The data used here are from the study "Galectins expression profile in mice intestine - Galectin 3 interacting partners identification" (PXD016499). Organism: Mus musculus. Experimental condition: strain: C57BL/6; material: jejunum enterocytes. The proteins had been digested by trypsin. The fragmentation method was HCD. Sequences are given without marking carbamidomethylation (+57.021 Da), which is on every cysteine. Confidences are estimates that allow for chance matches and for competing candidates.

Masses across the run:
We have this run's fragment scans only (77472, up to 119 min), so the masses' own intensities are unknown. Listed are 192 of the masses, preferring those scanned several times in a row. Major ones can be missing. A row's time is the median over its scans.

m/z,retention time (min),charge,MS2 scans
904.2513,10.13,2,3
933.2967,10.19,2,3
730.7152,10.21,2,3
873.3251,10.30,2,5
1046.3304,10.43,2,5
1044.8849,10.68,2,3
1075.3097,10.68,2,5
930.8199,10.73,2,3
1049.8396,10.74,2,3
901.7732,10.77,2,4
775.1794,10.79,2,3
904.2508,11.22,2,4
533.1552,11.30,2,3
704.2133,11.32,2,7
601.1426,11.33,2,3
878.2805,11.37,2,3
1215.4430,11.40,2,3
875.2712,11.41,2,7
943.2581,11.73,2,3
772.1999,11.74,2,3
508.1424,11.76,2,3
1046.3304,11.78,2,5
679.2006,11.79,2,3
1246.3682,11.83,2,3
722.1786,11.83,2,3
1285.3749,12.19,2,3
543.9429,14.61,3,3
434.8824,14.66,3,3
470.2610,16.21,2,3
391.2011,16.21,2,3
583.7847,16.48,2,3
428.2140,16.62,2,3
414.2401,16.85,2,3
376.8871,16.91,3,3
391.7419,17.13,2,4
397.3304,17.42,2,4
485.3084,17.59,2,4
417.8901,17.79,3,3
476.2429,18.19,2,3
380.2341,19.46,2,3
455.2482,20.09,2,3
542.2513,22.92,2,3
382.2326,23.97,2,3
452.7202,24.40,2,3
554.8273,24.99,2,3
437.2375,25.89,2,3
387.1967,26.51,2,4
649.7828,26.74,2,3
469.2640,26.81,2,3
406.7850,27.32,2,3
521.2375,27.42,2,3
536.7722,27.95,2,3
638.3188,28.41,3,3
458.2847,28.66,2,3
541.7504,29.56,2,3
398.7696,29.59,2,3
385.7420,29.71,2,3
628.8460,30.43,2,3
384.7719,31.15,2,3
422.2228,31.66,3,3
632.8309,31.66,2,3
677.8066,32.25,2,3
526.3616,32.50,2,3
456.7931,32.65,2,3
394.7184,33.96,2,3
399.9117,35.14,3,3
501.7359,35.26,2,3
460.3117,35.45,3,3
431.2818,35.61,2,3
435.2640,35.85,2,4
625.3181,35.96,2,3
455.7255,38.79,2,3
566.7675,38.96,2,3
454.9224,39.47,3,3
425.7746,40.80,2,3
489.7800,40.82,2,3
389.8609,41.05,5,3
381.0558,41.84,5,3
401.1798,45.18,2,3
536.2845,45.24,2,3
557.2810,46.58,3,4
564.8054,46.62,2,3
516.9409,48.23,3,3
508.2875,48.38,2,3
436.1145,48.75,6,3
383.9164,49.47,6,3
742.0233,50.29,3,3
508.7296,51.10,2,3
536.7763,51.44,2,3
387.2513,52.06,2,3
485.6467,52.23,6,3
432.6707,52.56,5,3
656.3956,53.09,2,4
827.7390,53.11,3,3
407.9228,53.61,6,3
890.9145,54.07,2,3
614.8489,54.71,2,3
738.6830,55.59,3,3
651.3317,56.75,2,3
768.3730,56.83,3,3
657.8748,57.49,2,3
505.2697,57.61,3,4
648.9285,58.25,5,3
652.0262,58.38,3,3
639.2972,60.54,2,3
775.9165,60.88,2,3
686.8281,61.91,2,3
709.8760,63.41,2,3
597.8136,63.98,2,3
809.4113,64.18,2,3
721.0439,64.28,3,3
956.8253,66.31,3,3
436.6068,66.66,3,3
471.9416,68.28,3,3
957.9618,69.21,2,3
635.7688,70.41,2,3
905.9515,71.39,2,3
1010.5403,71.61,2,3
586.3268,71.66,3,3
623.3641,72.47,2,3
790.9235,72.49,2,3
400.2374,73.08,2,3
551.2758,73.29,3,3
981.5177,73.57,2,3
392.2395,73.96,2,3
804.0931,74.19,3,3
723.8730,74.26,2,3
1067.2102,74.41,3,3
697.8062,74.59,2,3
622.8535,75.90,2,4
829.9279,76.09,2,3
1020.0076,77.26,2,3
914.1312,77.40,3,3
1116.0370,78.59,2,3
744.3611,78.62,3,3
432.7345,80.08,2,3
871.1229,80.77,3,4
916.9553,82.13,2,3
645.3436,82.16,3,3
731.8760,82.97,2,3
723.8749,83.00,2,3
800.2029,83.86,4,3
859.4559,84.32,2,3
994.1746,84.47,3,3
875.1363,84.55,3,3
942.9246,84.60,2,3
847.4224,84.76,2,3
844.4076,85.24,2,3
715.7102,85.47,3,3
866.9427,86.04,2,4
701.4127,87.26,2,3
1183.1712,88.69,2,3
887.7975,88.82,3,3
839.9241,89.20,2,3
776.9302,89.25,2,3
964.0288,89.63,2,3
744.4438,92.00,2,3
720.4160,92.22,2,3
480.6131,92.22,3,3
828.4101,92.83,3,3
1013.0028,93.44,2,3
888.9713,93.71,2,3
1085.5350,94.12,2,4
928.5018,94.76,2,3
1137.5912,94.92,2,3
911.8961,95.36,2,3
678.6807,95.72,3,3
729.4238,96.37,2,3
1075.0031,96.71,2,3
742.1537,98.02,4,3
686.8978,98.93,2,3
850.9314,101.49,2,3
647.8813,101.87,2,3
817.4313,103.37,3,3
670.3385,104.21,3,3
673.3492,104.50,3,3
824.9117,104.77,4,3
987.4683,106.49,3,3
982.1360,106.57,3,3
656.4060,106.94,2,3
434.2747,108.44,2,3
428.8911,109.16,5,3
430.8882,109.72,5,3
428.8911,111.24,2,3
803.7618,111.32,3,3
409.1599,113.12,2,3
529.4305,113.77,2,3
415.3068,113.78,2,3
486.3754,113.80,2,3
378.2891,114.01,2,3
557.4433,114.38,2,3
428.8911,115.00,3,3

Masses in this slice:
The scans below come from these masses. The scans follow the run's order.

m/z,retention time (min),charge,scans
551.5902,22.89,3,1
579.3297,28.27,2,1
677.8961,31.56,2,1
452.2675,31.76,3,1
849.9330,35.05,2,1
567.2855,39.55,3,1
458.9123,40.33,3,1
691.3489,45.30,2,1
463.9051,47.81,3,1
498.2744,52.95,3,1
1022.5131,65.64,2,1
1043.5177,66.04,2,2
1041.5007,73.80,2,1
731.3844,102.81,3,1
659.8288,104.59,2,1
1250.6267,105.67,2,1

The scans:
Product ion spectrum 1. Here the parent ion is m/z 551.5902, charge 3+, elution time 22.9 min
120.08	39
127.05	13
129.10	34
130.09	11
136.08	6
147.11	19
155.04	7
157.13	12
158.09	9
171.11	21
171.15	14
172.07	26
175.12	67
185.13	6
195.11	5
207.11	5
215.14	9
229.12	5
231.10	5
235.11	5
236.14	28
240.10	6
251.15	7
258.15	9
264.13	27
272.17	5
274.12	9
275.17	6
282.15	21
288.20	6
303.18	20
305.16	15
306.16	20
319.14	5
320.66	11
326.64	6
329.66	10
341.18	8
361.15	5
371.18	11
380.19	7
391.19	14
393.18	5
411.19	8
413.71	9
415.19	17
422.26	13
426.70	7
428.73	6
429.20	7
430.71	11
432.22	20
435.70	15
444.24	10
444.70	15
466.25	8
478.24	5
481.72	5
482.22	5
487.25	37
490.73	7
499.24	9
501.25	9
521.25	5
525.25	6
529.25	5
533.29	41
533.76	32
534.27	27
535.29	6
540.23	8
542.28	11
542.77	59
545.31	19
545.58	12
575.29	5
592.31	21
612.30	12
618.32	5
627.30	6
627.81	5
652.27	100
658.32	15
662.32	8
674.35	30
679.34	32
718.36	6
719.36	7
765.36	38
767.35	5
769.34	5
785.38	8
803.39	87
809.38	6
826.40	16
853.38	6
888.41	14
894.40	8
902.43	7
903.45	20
Leading candidate: (+42.01)-RTDKDTEITCSER, 65%; other, 35%
Matched peaks:
158.09 y1-NH3
175.12 y1
272.17 a2
320.66 b5-H2O 2+
326.64 y5 2+
329.66 b5 2+
371.18 b6-H2O 2+
380.19 b6 2+
391.19 y3
415.19 b3
435.70 b7-H2O 2+
444.70 b7 2+
501.25 b8 2+
542.77 b9-H2O 2+
545.58 precursor-H2O 3+
652.27 y5
658.32 b5
765.36 y6
888.41 b7
894.40 y7

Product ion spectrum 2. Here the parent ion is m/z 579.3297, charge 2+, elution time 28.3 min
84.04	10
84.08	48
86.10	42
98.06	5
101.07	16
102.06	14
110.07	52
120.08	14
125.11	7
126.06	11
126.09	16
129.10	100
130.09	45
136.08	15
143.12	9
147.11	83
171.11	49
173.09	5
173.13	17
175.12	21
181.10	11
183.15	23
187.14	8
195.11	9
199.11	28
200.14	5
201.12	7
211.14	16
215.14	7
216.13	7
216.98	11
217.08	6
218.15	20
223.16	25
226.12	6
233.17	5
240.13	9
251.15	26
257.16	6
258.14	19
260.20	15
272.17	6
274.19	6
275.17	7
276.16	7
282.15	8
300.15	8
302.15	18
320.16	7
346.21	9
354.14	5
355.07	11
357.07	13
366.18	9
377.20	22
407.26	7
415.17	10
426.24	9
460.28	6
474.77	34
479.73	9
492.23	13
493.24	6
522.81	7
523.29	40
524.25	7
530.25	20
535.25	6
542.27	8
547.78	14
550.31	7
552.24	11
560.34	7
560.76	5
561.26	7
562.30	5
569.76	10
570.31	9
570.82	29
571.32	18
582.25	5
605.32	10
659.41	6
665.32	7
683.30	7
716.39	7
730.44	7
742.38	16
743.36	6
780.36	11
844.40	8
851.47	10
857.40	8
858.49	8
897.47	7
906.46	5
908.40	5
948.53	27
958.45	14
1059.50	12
Leading candidate: (+42.01)-KEQAVTLAQK, 90%
Matched peaks:
84.04 E-H2O immonium
84.08 K-NH3 immonium
86.10 L/I immonium
101.07 Q immonium
102.06 E immonium
129.10 y1-H2O
130.09 y1-NH3
143.12 a1
147.11 y1
171.11 b1
257.16 y2-H2O
258.14 y2-NH3
275.17 y2
282.15 b2-H2O
300.15 b2
346.21 y3
560.34 y5
570.82 precursor-NH3 2+
659.41 y6
730.44 y7

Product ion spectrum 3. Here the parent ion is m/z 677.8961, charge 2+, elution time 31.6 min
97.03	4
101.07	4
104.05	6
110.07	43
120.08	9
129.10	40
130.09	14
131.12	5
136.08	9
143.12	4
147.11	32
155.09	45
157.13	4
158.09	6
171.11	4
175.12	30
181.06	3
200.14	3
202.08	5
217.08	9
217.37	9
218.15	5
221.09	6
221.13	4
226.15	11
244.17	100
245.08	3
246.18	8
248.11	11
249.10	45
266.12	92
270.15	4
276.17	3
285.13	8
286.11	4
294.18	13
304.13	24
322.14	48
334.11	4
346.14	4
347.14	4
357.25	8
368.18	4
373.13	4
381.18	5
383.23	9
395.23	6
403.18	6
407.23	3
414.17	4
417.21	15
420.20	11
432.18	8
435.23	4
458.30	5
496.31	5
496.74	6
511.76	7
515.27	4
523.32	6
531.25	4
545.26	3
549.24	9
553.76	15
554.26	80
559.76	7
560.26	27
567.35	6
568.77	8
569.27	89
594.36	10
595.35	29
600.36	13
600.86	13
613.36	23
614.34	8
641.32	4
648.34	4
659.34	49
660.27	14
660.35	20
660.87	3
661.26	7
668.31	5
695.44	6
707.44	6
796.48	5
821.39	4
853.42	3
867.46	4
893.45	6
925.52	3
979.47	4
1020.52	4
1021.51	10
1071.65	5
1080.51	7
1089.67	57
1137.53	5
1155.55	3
Leading candidate: HQPTAIIAKTFK, 99%
Matched peaks:
101.07 Q immonium
110.07 H immonium
120.08 F immonium
129.10 y1-H2O
130.09 y1-NH3
147.11 y1
248.11 b2-H2O
249.10 b2-NH3
266.12 b2
270.15 internal PTA
276.17 y2-H2O
294.18 y2
383.23 internal PTAI
395.23 y3
496.31 internal PTAII
523.32 y4
567.35 internal PTAIIA
594.36 y5
600.36 y11-H2O 2+
600.86 y11-NH3 2+
648.34 b6
707.44 y6
1071.65 y10-H2O
1089.67 y10

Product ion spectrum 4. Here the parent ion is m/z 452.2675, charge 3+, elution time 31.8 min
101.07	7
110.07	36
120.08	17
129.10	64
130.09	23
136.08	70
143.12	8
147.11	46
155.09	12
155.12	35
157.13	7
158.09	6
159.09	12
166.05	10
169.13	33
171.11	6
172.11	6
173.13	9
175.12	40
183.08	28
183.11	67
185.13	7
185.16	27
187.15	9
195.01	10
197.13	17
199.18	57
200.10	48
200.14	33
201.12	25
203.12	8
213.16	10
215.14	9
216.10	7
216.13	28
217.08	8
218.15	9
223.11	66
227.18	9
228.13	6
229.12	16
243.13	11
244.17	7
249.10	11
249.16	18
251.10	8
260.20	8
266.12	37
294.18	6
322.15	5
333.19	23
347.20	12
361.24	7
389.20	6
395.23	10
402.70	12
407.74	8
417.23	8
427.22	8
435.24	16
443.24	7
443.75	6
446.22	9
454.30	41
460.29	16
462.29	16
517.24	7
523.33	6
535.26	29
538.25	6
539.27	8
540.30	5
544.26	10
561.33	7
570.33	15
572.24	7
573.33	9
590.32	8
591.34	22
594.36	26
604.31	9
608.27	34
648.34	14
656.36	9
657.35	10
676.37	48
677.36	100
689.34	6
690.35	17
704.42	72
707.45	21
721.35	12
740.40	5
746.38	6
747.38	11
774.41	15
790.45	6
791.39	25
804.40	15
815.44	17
The same neutral mass as scan 3, in a different charge state and at about the same time. The peaks in common include scan 3's b2, b6, y1, y2, y3, y4, y5 and y6.
Leading candidate: HQPTAIIAKTFK, 99%
Matched peaks:
101.07 Q immonium
110.07 H immonium
120.08 F immonium
129.10 y1-H2O
130.09 y1-NH3
147.11 y1
249.10 b2-NH3
266.12 b2
294.18 y2
395.23 y3
407.74 b8-H2O 2+
523.33 y4
535.26 b5
594.36 y5
648.34 b6
707.45 y6
815.44 b8-NH3

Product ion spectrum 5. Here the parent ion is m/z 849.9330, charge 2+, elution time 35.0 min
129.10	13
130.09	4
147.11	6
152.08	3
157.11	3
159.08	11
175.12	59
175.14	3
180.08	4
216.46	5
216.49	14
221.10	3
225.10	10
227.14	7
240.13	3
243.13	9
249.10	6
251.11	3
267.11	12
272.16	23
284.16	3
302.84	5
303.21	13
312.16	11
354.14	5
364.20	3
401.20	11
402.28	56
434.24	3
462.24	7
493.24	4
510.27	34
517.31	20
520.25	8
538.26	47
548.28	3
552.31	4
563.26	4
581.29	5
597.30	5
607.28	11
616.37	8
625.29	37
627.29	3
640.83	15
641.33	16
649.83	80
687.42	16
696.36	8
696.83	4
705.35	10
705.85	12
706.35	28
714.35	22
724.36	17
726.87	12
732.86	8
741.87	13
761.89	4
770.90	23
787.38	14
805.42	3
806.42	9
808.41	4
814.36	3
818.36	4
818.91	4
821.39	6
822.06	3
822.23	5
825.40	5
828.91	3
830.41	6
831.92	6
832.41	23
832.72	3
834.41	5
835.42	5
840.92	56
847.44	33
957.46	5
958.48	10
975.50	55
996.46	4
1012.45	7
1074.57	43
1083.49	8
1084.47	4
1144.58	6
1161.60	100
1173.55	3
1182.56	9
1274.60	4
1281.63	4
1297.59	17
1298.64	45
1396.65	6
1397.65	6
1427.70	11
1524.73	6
Leading candidate: SALEHSVQCAVDVKR, 99%
Matched peaks:
157.11 y1-H2O
159.08 b2
175.12 y1
225.10 internal HS
243.13 internal LE
249.10 internal EH-H2O
267.11 internal EH
272.16 b3
303.21 y2
354.14 internal EHS
401.20 b4
402.28 y3
510.27 a5
517.31 y4
520.25 b5-H2O
538.26 b5
597.30 a6
607.28 b6-H2O
616.37 y5
625.29 b6
640.83 y11-H2O 2+
641.33 y11-NH3 2+
649.83 y11 2+
687.42 y6
696.36 a7
705.35 y12-H2O 2+
705.85 y12-NH3 2+
706.35 b7-H2O
714.35 y12 2+
724.36 b7
761.89 y13-H2O 2+
770.90 y13 2+
806.42 y14 2+
830.41 y7-NH3
834.41 b8-H2O
840.92 precursor-H2O 2+
847.44 y7
958.48 y8-NH3
975.50 y8
1012.45 b9
1074.57 y9
1083.49 b10
1144.58 y10-NH3
1161.60 y10
1182.56 b11
1281.63 y11-NH3
1297.59 b12
1298.64 y11
1396.65 b13
1397.65 b13 13C
1427.70 y12
1524.73 b14

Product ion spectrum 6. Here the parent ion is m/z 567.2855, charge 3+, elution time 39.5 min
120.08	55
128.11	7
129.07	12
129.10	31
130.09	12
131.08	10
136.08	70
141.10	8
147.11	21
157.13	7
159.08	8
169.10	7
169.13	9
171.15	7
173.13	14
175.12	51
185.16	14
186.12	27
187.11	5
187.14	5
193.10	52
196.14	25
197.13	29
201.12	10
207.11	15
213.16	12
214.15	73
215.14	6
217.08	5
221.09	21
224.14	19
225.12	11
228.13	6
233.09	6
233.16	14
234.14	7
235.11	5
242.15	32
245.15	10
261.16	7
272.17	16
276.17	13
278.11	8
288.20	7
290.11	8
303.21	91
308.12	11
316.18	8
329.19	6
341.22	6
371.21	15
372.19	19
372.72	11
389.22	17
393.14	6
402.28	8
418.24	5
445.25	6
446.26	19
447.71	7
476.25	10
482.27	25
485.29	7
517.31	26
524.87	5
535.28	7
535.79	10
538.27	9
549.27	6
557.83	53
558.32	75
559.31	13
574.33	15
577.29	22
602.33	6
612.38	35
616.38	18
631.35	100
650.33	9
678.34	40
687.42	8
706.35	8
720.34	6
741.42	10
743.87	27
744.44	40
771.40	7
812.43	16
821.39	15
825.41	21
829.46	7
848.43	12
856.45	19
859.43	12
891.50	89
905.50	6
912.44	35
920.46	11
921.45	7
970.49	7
Against scan 5, the neutral mass is about 0.98 Da heavier. Recurring here: that scan's b2, y1, y2, y3, y4, y5 and y6. Moved by the same mass, divided by the ion's charge: that scan's y11 2+ to 650.33, y13 2+ to 771.40.
Leading candidate: SALEHSVQ(+0.98)CAVDVKR, 80%; other, 20%
Matched peaks:
131.08 a2
159.08 b2
175.12 y1
303.21 y2
402.28 y3
517.31 y4
538.27 y9 2+
616.38 y5
650.33 y11 2+
687.42 y6
706.35 b7-H2O
771.40 y13 2+

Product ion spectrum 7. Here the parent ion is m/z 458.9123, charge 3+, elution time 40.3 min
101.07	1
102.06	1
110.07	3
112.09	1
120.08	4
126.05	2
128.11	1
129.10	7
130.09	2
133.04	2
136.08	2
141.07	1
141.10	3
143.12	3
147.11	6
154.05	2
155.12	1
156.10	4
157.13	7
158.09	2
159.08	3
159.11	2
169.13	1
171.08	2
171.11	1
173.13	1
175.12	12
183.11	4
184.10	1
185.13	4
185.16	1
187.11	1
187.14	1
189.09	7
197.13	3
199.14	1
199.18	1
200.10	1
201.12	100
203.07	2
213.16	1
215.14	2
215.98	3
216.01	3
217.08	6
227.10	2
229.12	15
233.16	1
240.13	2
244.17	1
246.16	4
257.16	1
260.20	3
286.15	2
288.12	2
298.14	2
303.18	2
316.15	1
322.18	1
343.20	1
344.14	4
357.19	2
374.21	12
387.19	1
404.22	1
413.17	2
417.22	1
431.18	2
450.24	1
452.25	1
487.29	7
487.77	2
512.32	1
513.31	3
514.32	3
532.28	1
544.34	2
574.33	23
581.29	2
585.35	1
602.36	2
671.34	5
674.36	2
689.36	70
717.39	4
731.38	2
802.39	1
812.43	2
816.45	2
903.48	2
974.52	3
Leading candidate: SEAIASVDDAIRK, 90%
Matched peaks:
102.06 E immonium
112.09 R-NH3 immonium
129.10 y1-H2O
130.09 y1-NH3
147.11 y1
189.09 a2
217.08 b2
244.17 y4 2+
288.12 b3
452.25 y8 2+
487.77 y9 2+
602.36 y5
717.39 y6
816.45 y7
903.48 y8
974.52 y9

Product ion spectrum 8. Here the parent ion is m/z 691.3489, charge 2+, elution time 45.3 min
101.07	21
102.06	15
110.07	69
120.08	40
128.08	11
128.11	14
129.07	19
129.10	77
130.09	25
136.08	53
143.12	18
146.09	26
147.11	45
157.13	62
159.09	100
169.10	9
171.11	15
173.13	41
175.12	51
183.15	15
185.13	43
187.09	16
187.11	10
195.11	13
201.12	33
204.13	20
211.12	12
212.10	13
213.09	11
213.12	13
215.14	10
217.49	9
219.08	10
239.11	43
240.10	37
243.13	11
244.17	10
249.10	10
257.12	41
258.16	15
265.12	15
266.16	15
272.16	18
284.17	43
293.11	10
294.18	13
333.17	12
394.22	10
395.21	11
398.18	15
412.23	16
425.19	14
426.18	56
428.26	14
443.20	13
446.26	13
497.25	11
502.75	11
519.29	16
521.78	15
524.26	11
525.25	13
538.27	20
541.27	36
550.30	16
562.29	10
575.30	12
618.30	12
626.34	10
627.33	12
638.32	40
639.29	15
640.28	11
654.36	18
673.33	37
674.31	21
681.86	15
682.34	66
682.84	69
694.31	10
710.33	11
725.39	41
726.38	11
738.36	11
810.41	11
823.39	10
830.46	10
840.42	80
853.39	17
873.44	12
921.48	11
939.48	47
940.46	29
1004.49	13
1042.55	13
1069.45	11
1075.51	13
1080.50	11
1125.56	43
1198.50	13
Leading candidate: QQWVDAIEQHK, 99%
Matched peaks:
101.07 a1
102.06 E immonium
110.07 H immonium
129.10 y1-H2O
130.09 y1-NH3
147.11 y1
157.13 internal AI-CO
159.09 W immonium
185.13 internal AI
215.14 internal IE-CO
239.11 b2-H2O
240.10 b2-NH3
243.13 internal IE
257.12 b2
284.17 y2
394.22 y3-H2O
395.21 y3-NH3
412.23 y3
425.19 b3-H2O
426.18 b3-NH3
443.20 b3
524.26 b4-H2O
525.25 b4-NH3
541.27 y4
618.30 b10 2+
639.29 b5-H2O
640.28 b5-NH3
654.36 y5
682.34 precursor-H2O 2+
682.84 precursor-H2O 2+ 13C
710.33 b6-H2O
725.39 y6
823.39 y7-NH3
840.42 y7
921.48 y8-H2O
939.48 y8
1125.56 y9

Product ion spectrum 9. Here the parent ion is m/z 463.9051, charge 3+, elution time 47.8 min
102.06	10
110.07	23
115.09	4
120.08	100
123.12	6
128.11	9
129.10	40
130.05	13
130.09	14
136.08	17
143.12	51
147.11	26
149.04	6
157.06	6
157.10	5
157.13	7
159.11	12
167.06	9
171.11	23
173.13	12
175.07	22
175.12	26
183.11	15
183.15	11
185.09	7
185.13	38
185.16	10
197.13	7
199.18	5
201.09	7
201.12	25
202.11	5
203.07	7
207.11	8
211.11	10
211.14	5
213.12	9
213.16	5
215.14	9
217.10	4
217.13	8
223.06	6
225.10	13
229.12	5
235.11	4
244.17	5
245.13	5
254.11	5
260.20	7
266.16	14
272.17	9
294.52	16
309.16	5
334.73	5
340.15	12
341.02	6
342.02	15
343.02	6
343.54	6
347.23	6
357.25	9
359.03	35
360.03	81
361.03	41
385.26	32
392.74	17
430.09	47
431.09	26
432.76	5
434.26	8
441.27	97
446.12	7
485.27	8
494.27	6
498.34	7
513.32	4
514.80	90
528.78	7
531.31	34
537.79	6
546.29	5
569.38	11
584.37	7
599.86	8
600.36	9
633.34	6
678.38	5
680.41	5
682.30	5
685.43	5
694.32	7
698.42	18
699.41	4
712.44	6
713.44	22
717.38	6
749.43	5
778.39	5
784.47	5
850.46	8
Leading candidate: DSLSHTAFPSSLK, 99%
Matched peaks:
110.07 H immonium
120.08 F immonium
129.10 y1-H2O
130.09 y1-NH3
147.11 y1
175.07 a2
203.07 b2
260.20 y2
266.16 y5 2+
347.23 y3
434.26 y4
485.27 y9-H2O 2+
494.27 y9 2+
528.78 y10-H2O 2+
531.31 y5
537.79 y10 2+
678.38 y6
694.32 b7-H2O
749.43 y7
850.46 y8

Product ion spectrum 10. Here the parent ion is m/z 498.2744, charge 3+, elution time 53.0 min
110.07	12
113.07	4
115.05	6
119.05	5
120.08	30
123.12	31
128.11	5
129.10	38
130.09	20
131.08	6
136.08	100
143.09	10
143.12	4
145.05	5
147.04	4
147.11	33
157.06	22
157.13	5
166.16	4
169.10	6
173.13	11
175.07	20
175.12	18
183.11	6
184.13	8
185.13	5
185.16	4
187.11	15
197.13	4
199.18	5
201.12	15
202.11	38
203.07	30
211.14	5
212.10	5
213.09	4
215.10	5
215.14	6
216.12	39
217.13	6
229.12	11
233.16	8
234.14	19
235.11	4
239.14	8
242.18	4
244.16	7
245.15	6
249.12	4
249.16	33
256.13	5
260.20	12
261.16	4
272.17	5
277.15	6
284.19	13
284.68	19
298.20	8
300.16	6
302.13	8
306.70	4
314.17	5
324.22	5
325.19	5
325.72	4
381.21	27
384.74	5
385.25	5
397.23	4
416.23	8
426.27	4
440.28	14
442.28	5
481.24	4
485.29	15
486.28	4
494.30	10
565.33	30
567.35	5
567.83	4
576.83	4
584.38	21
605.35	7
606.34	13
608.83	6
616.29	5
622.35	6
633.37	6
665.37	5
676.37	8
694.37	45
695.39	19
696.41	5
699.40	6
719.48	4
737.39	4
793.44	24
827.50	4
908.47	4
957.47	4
Leading candidate: YLEM(+15.99)LKDPNIIK, 99%
Matched peaks:
129.10 y1-H2O
130.09 y1-NH3
136.08 Y immonium
147.11 y1
242.18 y2-H2O
244.16 y4 2+
249.16 a2
260.20 y2
277.15 b2
325.19 internal PNI
567.35 y5-NH3
576.83 y10-CH4SO 2+
584.38 y5
608.83 y10 2+
633.37 y11-CH4SO 2+
665.37 y11 2+
699.40 y6
827.50 y7
Apparently also in the isolation window: SDVEAIFSK, 2+, precursor 498.26. Ions: b2 203.07, y2 234.14, b3 302.13, y3 381.21, y4 494.30, y5 565.33, y6 694.37, y7 793.44, y8 908.47

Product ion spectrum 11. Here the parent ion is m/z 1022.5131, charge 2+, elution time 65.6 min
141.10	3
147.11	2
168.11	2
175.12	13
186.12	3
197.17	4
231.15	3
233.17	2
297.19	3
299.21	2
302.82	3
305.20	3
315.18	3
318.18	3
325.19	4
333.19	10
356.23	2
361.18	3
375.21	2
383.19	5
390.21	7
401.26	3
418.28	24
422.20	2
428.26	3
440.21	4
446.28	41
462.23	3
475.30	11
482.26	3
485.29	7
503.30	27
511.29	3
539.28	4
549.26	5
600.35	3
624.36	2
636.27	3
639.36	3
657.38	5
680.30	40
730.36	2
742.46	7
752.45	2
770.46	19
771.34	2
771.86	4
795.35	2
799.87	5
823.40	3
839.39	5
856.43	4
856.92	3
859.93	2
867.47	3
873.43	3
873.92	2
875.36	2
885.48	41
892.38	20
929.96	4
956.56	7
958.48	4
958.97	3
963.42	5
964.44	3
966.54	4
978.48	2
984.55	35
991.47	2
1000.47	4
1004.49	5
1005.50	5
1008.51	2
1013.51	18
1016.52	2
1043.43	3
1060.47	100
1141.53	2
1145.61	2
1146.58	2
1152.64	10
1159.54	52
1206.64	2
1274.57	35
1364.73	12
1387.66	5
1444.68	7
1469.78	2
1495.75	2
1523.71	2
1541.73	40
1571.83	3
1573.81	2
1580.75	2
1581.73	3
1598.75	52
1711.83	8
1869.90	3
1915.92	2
Leading candidate: KGFIGPGIDVPAPDMSTGER, 99%
Matched peaks:
168.11 b2-H2O
175.12 y1
186.12 b2
305.20 a3
315.18 b3-H2O
318.18 internal GFI
325.19 internal IGPG
333.19 b3
361.18 y3
375.21 internal GFIG
383.19 internal PGID
418.28 a4
428.26 b4-H2O
446.28 b4
462.23 y4
475.30 a5
482.26 internal PGIDV
485.29 b5-H2O
503.30 b5
549.26 y5
600.35 b6
639.36 b7-H2O
657.38 b7
680.30 y6
742.46 a8
752.45 b8-H2O
770.46 b8
799.87 y16 2+
856.43 y17 2+
867.47 b9-H2O
875.36 y8-NH3
885.48 b9
892.38 y8
929.96 y18 2+
958.48 y19 2+
963.42 y9
966.54 b10-H2O
984.55 b10
1013.51 precursor-H2O 2+
1060.47 y10
1141.53 y11-H2O
1152.64 b12
1159.54 y11
1274.57 y12
1364.73 b14
1387.66 y13
1444.68 y14
1495.75 b15
1523.71 y15-H2O
1541.73 y15
1580.75 y16-H2O
1581.73 y16-NH3
1598.75 y16
1711.83 y17
1869.90 b19
1915.92 y19

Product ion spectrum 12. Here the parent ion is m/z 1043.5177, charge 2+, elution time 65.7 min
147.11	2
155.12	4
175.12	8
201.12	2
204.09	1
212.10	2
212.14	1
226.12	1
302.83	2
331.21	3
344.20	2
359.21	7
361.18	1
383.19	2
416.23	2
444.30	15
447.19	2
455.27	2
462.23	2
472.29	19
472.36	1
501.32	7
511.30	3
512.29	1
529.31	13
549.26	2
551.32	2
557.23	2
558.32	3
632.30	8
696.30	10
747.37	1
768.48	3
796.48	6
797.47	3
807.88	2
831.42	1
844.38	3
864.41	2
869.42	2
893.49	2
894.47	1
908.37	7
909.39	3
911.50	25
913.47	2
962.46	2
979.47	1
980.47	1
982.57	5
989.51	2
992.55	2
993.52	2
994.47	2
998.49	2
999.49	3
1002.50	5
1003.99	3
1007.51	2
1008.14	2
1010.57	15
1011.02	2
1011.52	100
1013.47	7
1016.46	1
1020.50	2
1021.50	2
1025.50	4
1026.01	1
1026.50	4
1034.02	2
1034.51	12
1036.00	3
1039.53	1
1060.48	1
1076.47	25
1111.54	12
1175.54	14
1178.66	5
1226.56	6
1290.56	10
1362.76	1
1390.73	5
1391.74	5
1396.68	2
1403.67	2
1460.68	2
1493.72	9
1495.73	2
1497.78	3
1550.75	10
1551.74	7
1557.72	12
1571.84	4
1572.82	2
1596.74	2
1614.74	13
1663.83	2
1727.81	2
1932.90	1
Relative to scan 11, the neutral mass is about 42.01 Da heavier. Shared peaks include that scan's y1, y3, y4 and y5.
Leading candidate: (+26.02)-KGFIGPGIDVPAPDM(+15.99)STGER, 85%; other, 15%
Matched peaks:
155.12 b1
175.12 y1
212.10 internal GPG
212.14 b2
331.21 a3
359.21 b3
361.18 y3
383.19 internal PGID
444.30 a4
455.27 b4-NH3
462.23 y4
472.29 b4
501.32 a5
511.30 b5-H2O
512.29 b5-NH3
529.31 b5
549.26 y5
632.30 y6-CH4SO
696.30 y6
768.48 a8
796.48 b8
807.88 y16 2+
844.38 y8-CH4SO
864.41 y17 2+
893.49 b9-H2O
894.47 b9-NH3
908.37 y8
911.50 b9
982.57 a10
992.55 b10-H2O
1010.57 b10
1011.52 precursor-CH4SO 2+
1034.51 precursor-H2O 2+
1076.47 y10
1111.54 y11-CH4SO
1175.54 y11
1178.66 b12
1226.56 y12-CH4SO
1290.56 y12
1390.73 b14
1391.74 b14 13C
1460.68 y14
1493.72 y15-CH4SO
1550.75 y16-CH4SO
1557.72 y15
1596.74 y16-H2O
1614.74 y16
1663.83 y17-CH4SO
1727.81 y17

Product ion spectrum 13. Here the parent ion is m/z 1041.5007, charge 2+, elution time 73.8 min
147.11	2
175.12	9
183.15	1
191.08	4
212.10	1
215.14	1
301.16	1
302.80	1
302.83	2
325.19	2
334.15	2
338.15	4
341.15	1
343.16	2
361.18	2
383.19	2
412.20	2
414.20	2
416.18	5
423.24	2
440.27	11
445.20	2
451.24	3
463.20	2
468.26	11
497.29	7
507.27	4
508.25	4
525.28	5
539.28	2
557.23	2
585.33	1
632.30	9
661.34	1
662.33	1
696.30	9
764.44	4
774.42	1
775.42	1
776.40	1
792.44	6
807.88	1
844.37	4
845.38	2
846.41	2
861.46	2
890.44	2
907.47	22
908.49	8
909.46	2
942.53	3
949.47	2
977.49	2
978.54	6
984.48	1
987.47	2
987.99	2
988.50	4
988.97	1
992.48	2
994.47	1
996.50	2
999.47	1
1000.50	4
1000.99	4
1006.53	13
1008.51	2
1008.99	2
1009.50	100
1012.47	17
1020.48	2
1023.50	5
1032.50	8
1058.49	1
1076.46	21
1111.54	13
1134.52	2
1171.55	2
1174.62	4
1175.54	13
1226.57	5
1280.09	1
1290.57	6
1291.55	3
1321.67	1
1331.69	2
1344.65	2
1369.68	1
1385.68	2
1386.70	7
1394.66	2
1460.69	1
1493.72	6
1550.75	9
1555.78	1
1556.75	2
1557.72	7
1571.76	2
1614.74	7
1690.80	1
Leading candidate: not identified

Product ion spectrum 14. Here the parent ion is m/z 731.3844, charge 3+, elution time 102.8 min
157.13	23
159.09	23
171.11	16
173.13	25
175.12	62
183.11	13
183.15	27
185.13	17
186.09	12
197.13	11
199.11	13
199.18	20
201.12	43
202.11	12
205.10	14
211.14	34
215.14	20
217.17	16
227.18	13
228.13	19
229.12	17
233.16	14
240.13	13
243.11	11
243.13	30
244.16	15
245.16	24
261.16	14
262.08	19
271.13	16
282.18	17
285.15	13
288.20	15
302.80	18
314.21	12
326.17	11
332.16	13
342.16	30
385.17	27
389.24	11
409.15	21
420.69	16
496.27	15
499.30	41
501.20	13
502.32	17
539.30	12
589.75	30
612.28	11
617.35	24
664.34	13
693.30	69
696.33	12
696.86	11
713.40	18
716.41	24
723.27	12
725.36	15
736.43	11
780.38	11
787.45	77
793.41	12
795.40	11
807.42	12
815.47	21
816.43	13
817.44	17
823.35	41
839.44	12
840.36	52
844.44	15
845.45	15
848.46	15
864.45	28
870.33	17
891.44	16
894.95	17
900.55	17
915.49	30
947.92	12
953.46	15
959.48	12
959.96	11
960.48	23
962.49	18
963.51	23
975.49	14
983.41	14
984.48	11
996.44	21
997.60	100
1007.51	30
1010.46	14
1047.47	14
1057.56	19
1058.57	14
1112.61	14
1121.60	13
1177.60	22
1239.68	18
Leading candidate: M(+15.99)NFANVFIGANPLAVDLLEK, 99%
Matched peaks:
243.11 internal GAN
262.08 b2
282.18 internal PLA
389.24 y3
409.15 b3
496.27 internal PLAVD
499.30 y9 2+
502.32 y4
617.35 y5
693.30 b6
716.41 y6
787.45 y7
823.35 b7-NH3
840.36 b7
848.46 y16-NH3 2+
900.55 y8
953.46 b8
997.60 y9
1010.46 b9
1239.68 y12

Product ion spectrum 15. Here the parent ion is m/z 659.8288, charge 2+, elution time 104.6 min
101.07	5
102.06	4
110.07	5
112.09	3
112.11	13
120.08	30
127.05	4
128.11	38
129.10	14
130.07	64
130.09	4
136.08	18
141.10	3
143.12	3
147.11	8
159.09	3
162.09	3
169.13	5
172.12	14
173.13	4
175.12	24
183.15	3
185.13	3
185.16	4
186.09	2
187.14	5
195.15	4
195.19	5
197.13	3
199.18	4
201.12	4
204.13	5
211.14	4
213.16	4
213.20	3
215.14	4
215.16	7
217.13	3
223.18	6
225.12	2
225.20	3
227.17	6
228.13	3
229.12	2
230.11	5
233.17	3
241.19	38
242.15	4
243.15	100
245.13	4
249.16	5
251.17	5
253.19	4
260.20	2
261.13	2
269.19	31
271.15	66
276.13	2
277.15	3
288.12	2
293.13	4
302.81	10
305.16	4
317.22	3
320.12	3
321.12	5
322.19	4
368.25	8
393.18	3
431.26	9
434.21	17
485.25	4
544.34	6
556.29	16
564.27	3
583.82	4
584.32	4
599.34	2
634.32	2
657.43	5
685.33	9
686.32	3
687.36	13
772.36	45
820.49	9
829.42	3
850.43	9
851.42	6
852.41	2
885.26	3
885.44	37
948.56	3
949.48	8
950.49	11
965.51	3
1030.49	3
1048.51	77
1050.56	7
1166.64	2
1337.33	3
Leading candidate: (+26.02)-IMYLSEAYFR, 80%; other, 20%
Matched peaks:
102.06 E immonium
112.09 R-NH3 immonium
112.11 a1
120.08 F immonium
136.08 Y immonium
173.13 internal LS-CO
175.12 y1
201.12 internal LS
243.15 a2
249.16 internal YL-CO
271.15 b2
277.15 internal YL
288.12 internal SEA
305.16 y2-NH3
322.19 y2
434.21 b3
485.25 y3
556.29 y4
634.32 b5
685.33 y5
772.36 y6
885.44 y7
1030.49 y8-H2O
1048.51 y8

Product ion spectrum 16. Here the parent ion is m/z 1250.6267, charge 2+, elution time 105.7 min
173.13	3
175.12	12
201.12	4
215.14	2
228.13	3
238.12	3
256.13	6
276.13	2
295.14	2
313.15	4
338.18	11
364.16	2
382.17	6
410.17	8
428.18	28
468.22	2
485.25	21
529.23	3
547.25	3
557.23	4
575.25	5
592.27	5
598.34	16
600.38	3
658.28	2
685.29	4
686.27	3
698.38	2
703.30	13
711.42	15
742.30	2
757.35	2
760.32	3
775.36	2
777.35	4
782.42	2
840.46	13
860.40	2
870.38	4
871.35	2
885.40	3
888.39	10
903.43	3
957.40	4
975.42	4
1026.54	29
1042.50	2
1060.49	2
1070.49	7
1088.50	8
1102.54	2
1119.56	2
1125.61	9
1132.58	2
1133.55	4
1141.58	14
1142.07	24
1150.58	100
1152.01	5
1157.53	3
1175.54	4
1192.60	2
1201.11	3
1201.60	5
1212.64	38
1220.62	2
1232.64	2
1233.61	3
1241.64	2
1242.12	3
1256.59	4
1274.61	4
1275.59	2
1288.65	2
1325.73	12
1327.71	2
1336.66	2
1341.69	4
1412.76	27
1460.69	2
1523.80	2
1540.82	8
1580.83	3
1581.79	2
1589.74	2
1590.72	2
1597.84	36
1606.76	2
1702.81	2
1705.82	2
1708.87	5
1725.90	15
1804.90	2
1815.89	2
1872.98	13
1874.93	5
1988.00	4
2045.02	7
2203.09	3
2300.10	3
Leading candidate: VTPGTGDFQGQSISVWELLFYR, 99%
Matched peaks:
173.13 a2
175.12 y1
201.12 b2
238.12 internal TPG-H2O
256.13 internal TPG
276.13 internal FQ
313.15 internal PGTG
338.18 y2
428.18 internal PGTGD
468.22 y3-NH3
485.25 y3
575.25 internal PGTGDF
598.34 y4
711.42 y5
757.35 b8-H2O
775.36 b8
840.46 y6
885.40 b9-H2O
903.43 b9
1026.54 y7
1070.49 b11-H2O
1088.50 b11
1125.61 y8
1141.58 y20-H2O 2+
1142.07 y20-NH3 2+
1150.58 y20 2+
1157.53 b12-H2O
1175.54 b12
1212.64 y9
1242.12 precursor-NH3 2+
1325.73 y10
1412.76 y11
1523.80 y12-NH3
1540.82 y12
1580.83 y13-NH3
1597.84 y13
1708.87 y14-NH3
1725.90 y14
1872.98 y15
1988.00 y16
2045.02 y17
2203.09 y19

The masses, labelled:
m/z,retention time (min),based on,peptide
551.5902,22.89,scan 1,(+42.01)-RTDKDTEITCSER (uncertain)
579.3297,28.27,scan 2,(+42.01)-KEQAVTLAQK
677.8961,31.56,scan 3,HQPTAIIAKTFK
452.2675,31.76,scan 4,HQPTAIIAKTFK
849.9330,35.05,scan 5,SALEHSVQCAVDVKR
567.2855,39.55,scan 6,SALEHSVQ(+0.98)CAVDVKR (uncertain)
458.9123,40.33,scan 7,SEAIASVDDAIRK
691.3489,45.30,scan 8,QQWVDAIEQHK
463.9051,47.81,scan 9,DSLSHTAFPSSLK
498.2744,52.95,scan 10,YLEM(+15.99)LKDPNIIK
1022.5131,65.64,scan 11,KGFIGPGIDVPAPDMSTGER
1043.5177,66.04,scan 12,(+26.02)-KGFIGPGIDVPAPDM(+15.99)STGER
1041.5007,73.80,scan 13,unknown
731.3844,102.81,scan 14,M(+15.99)NFANVFIGANPLAVDLLEK
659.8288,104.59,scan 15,(+26.02)-IMYLSEAYFR (uncertain)
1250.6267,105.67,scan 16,VTPGTGDFQGQSISVWELLFYR